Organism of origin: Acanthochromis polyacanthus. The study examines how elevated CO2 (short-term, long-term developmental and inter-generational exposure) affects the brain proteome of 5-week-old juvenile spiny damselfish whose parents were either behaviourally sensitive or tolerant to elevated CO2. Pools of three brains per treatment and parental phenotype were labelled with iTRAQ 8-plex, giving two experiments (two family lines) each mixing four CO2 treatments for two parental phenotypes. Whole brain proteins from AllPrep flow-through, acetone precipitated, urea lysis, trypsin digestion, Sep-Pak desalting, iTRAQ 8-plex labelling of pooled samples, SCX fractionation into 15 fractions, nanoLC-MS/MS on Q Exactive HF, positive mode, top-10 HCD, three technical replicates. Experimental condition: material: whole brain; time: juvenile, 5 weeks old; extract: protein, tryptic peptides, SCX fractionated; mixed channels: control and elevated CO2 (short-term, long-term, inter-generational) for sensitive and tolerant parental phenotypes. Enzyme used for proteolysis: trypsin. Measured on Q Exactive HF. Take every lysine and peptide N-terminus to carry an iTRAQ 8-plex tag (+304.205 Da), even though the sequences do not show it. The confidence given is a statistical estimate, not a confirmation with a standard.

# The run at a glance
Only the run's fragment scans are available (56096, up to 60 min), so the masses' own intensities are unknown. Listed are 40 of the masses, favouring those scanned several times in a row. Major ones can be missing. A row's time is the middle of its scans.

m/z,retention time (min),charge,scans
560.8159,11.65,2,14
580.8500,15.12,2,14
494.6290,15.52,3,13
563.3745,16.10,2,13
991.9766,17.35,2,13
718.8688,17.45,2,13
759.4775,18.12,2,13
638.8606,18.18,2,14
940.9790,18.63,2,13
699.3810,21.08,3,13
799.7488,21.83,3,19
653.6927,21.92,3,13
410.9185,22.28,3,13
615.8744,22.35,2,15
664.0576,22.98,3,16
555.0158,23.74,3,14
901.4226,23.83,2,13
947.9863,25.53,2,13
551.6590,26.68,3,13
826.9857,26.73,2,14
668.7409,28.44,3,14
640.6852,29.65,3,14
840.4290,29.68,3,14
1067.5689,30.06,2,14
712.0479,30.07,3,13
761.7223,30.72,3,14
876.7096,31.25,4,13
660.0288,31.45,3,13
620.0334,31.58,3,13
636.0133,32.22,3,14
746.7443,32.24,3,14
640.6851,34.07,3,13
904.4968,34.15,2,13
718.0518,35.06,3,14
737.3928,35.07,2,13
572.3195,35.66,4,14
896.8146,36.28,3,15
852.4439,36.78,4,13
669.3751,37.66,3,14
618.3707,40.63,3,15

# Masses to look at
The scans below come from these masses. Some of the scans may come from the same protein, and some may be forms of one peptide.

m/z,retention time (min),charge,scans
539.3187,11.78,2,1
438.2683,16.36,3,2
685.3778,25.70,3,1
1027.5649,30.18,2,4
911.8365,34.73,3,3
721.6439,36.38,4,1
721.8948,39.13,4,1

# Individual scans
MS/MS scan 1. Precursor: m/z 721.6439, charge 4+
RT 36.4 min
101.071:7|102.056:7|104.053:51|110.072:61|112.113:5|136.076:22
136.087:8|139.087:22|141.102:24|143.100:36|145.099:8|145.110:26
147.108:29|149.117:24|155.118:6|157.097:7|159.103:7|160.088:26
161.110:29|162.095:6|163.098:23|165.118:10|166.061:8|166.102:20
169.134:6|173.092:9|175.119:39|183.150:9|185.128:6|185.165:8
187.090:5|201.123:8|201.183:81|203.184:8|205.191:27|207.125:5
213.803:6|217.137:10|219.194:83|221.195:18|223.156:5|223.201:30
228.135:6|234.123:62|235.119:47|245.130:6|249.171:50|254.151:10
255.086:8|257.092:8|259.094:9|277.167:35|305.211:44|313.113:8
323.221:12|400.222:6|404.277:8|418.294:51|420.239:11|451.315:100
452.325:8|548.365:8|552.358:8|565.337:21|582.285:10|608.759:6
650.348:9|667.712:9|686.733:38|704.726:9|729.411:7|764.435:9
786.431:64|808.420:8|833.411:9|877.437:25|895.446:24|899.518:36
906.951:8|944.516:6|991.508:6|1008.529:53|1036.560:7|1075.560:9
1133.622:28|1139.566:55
Peak annotations: [(451.315, "y1"), (729.411, "y3"), (786.431, "y4"), (899.518, "y5"), (1036.560, "y6"), (1133.622, "y7"), (418.294, "b1"), (565.337, "b2"), (808.420, "b4"), (895.446, "b5"), (1008.529, "b6"), (1139.566, "b7"), (877.437, "b5-H2O"), (991.508, "b6-NH3"), (102.056, "imm. E"), (104.053, "imm. M"), (110.072, "imm. H"), (136.076, "imm. Y"), (305.211, "intact tag")]
Likeliest peptide: LM[Oxidation]NESLMLVTALNPHIGYDK
Confidence: 0.99
From: Fumarate hydratase, mitochondrial (FH, A0A3Q1FPX0)

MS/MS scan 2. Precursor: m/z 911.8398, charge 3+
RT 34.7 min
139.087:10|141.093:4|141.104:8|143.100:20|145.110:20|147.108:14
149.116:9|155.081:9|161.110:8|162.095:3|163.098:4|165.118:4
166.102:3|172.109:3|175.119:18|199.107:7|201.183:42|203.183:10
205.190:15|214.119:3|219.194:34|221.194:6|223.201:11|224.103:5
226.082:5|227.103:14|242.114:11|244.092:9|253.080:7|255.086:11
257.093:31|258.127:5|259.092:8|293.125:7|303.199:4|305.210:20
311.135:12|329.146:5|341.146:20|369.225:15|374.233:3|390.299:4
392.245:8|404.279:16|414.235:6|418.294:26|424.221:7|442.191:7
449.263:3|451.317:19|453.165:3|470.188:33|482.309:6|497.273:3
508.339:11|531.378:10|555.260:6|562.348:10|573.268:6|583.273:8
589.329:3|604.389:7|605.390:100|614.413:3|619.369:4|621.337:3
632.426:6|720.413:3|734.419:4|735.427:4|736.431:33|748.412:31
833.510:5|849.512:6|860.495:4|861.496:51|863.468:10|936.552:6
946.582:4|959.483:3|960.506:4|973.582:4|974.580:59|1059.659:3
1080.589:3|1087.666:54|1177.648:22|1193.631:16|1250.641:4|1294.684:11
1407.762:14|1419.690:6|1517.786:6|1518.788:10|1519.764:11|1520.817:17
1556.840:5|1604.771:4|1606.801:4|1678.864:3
Peak annotations: [(451.317, "y1"), (508.339, "y2"), (605.390, "y3"), (303.199, "y3^2"), (736.431, "y4"), (849.512, "y5"), (936.552, "y6"), (1080.589, "y8"), (1177.648, "y9"), (589.329, "y9^2"), (392.245, "b1"), (449.263, "b2"), (562.348, "b3"), (619.369, "b4"), (748.412, "b5"), (861.496, "b6"), (974.580, "b7"), (1087.666, "b8"), (1556.840, "b12"), (720.413, "a5"), (946.582, "a7"), (224.103, "int(PGS-H2O)"), (242.114, "int(PGS)"), (329.146, "int(PGSS)"), (341.146, "int(PEN)"), (470.188, "int(PENE)"), (573.268, "int(PGSSIM)"), (305.210, "intact tag")]
Likeliest peptide: SGLGELILPENEPGSSIMPGK
Confidence: 0.99
From: Fumarate hydratase, mitochondrial (FH, A0A3Q1FPX0)

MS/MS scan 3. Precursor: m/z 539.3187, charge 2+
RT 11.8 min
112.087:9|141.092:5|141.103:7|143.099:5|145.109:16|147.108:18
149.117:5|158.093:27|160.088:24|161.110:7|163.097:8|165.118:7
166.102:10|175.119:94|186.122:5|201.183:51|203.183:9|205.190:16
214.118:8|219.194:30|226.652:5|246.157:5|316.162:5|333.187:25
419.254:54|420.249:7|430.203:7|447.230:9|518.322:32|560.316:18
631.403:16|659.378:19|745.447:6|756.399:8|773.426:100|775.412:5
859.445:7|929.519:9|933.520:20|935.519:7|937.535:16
Peak annotations: [(175.119, "y1"), (246.157, "y2"), (333.187, "y3"), (447.230, "y4"), (560.316, "y5"), (659.378, "y6"), (419.254, "b1"), (518.322, "b2"), (631.403, "b3"), (745.447, "b4"), (158.093, "y1-NH3"), (316.162, "y3-NH3"), (430.203, "y4-NH3"), (112.087, "imm. R-NH3")]
Likeliest peptide: NVLNSAR
Confidence: 0.99
From: Fumarate hydratase, mitochondrial (FH, A0A3Q1FPX0)

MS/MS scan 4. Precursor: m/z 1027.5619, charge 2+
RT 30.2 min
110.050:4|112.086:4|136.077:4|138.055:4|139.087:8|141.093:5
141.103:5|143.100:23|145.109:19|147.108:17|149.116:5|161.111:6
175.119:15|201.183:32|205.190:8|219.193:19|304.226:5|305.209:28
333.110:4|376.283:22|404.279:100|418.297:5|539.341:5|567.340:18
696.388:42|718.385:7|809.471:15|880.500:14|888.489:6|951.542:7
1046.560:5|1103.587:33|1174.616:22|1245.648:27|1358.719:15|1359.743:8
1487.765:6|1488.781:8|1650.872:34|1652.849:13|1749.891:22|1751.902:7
Peak annotations: [(175.119, "y1"), (718.385, "y7"), (888.489, "y9"), (1046.560, "y11"), (1103.587, "y12"), (1174.616, "y13"), (1245.648, "y14"), (1358.719, "y15"), (1487.765, "y16"), (1650.872, "y17"), (404.279, "b1"), (567.340, "b2"), (696.388, "b3"), (809.471, "b4"), (880.500, "b5"), (951.542, "b6"), (376.283, "a1"), (539.341, "a2"), (112.086, "imm. R-NH3"), (136.077, "imm. Y"), (305.209, "intact tag"), (1488.781, "y16 isotope")]
Likeliest peptide: VYELAAGGTAVGTGLNTR
Confidence: 0.99
From: Fumarate hydratase, mitochondrial (FH, A0A3Q1FPX0)

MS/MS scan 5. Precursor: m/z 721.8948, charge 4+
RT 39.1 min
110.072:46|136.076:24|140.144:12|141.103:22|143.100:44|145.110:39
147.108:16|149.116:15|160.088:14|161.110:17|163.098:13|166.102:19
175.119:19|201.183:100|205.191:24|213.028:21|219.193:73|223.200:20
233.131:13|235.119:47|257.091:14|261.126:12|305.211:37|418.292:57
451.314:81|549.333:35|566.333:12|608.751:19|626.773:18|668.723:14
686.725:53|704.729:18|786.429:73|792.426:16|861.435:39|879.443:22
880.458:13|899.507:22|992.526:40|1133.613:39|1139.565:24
Peak annotations: [(451.314, "y1"), (566.333, "y2"), (786.429, "y4"), (899.507, "y5"), (1133.613, "y7"), (418.292, "b1"), (549.333, "b2"), (792.426, "b4"), (879.443, "b5"), (992.526, "b6"), (1139.565, "b7"), (861.435, "b5-H2O"), (233.131, "int(LM[Oxidation]-CO)"), (235.119, "int(PH)"), (261.126, "int(LM[Oxidation])"), (110.072, "imm. H"), (136.076, "imm. Y"), (305.211, "intact tag")]
Likeliest peptide: LMNESLM[Oxidation]LVTALNPHIGYDK as its M+1 isotope
Confidence: 0.90
Not ruled out: LMNESLM[Oxidation]LVTALN[Deamidated]PHIGYDK (0.05)
From: Fumarate hydratase, mitochondrial (FH, A0A3Q1FPX0)

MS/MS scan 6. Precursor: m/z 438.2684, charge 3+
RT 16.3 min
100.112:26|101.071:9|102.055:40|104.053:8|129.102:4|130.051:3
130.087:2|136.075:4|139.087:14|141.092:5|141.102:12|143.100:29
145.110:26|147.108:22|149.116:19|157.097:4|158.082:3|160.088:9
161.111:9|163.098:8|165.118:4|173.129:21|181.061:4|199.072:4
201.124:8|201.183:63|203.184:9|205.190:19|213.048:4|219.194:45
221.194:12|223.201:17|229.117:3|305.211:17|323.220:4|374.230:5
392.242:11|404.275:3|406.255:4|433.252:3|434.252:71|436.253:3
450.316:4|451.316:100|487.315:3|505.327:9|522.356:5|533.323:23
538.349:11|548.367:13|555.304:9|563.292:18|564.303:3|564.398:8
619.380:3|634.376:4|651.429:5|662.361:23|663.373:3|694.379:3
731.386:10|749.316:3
Peak annotations: no assignments
Likeliest peptide: no reliable match

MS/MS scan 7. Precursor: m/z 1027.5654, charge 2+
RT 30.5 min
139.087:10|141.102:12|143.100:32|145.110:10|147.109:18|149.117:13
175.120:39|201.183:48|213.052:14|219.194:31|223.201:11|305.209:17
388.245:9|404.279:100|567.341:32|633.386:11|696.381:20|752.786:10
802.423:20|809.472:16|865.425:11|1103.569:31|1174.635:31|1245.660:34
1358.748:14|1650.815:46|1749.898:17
Same precursor as scan 4 and at about the same time. Shared peaks include scan 4's b2, b3, b4, y1, y12, y13, y14 and y15.
Peak annotations: [(175.120, "y1"), (1103.569, "y12"), (1174.635, "y13"), (1245.660, "y14"), (1358.748, "y15"), (1650.815, "y17"), (404.279, "b1"), (567.341, "b2"), (696.381, "b3"), (809.472, "b4")]
Likeliest peptide: VYELAAGGTAVGTGLNTR
Confidence: 0.90
From: Fumarate hydratase, mitochondrial (FH, A0A3Q1FPX0)

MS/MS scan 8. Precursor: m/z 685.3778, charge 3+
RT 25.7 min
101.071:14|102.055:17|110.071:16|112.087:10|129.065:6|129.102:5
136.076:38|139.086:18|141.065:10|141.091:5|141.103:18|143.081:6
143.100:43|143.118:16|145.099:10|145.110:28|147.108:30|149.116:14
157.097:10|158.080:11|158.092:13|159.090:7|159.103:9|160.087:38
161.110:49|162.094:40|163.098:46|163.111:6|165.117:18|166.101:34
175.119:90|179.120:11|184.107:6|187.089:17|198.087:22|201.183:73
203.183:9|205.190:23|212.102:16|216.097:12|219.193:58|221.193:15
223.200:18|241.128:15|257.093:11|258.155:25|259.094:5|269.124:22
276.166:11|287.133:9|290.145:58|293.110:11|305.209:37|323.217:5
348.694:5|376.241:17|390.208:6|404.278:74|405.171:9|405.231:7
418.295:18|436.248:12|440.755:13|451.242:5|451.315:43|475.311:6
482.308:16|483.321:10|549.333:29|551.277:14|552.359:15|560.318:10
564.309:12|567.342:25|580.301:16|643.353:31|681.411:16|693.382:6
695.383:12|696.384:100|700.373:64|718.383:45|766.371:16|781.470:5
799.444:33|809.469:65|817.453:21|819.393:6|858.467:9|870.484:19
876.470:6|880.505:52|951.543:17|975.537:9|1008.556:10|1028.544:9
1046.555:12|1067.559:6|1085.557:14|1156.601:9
The same neutral mass as scan 4, in a different charge state, but 4 min earlier. The peaks in common include that scan's b2, b3, b4, b5, b6, y1, y7 and y11.
Peak annotations: [(175.119, "y1"), (276.166, "y2"), (390.208, "y3"), (560.318, "y5"), (718.383, "y7"), (817.453, "y8"), (1046.555, "y11"), (404.278, "b1"), (567.342, "b2"), (696.384, "b3"), (809.469, "b4"), (880.505, "b5"), (951.543, "b6"), (1008.556, "b7"), (158.092, "y1-NH3"), (258.155, "y2-H2O"), (643.353, "y6-H2O"), (700.373, "y7-H2O"), (799.444, "y8-H2O"), (870.484, "y9-H2O"), (1028.544, "y11-H2O"), (1085.557, "y12-H2O"), (1156.601, "y13-H2O"), (549.333, "b2-H2O"), (781.470, "a4"), (198.087, "int(GGT-H2O)"), (216.097, "int(GGT)"), (287.133, "int(AGGT)"), (102.055, "imm. E"), (112.087, "imm. R-NH3"), (136.076, "imm. Y"), (305.209, "intact tag")]
Likeliest peptide: VYELAAGGTAVGTGLNTR
Confidence: 0.99
From: Fumarate hydratase, mitochondrial (FH, A0A3Q1FPX0)

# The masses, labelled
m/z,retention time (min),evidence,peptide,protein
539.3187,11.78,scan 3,NVLNSAR,"Fumarate hydratase, mitochondrial (A0A3Q1FPX0)"
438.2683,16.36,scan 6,not assigned,-
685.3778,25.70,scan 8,VYELAAGGTAVGTGLNTR,"Fumarate hydratase, mitochondrial (A0A3Q1FPX0)"
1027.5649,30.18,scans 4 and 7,VYELAAGGTAVGTGLNTR,"Fumarate hydratase, mitochondrial (A0A3Q1FPX0)"
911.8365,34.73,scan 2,SGLGELILPENEPGSSIMPGK,"Fumarate hydratase, mitochondrial (A0A3Q1FPX0)"
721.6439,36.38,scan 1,LM[Oxidation]NESLMLVTALNPHIGYDK,"Fumarate hydratase, mitochondrial (A0A3Q1FPX0)"
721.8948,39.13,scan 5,LMNESLM[Oxidation]LVTALNPHIGYDK as its M+1 isotope,"Fumarate hydratase, mitochondrial (A0A3Q1FPX0)"

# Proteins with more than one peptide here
- Scans 1, 2, 3, 4, 5, 7 and 8: 4 peptides of Fumarate hydratase, mitochondrial (FH, A0A3Q1FPX0). These scans cover residues 225-242, 307-327, 371-377 and 404-423 of its 466 residues.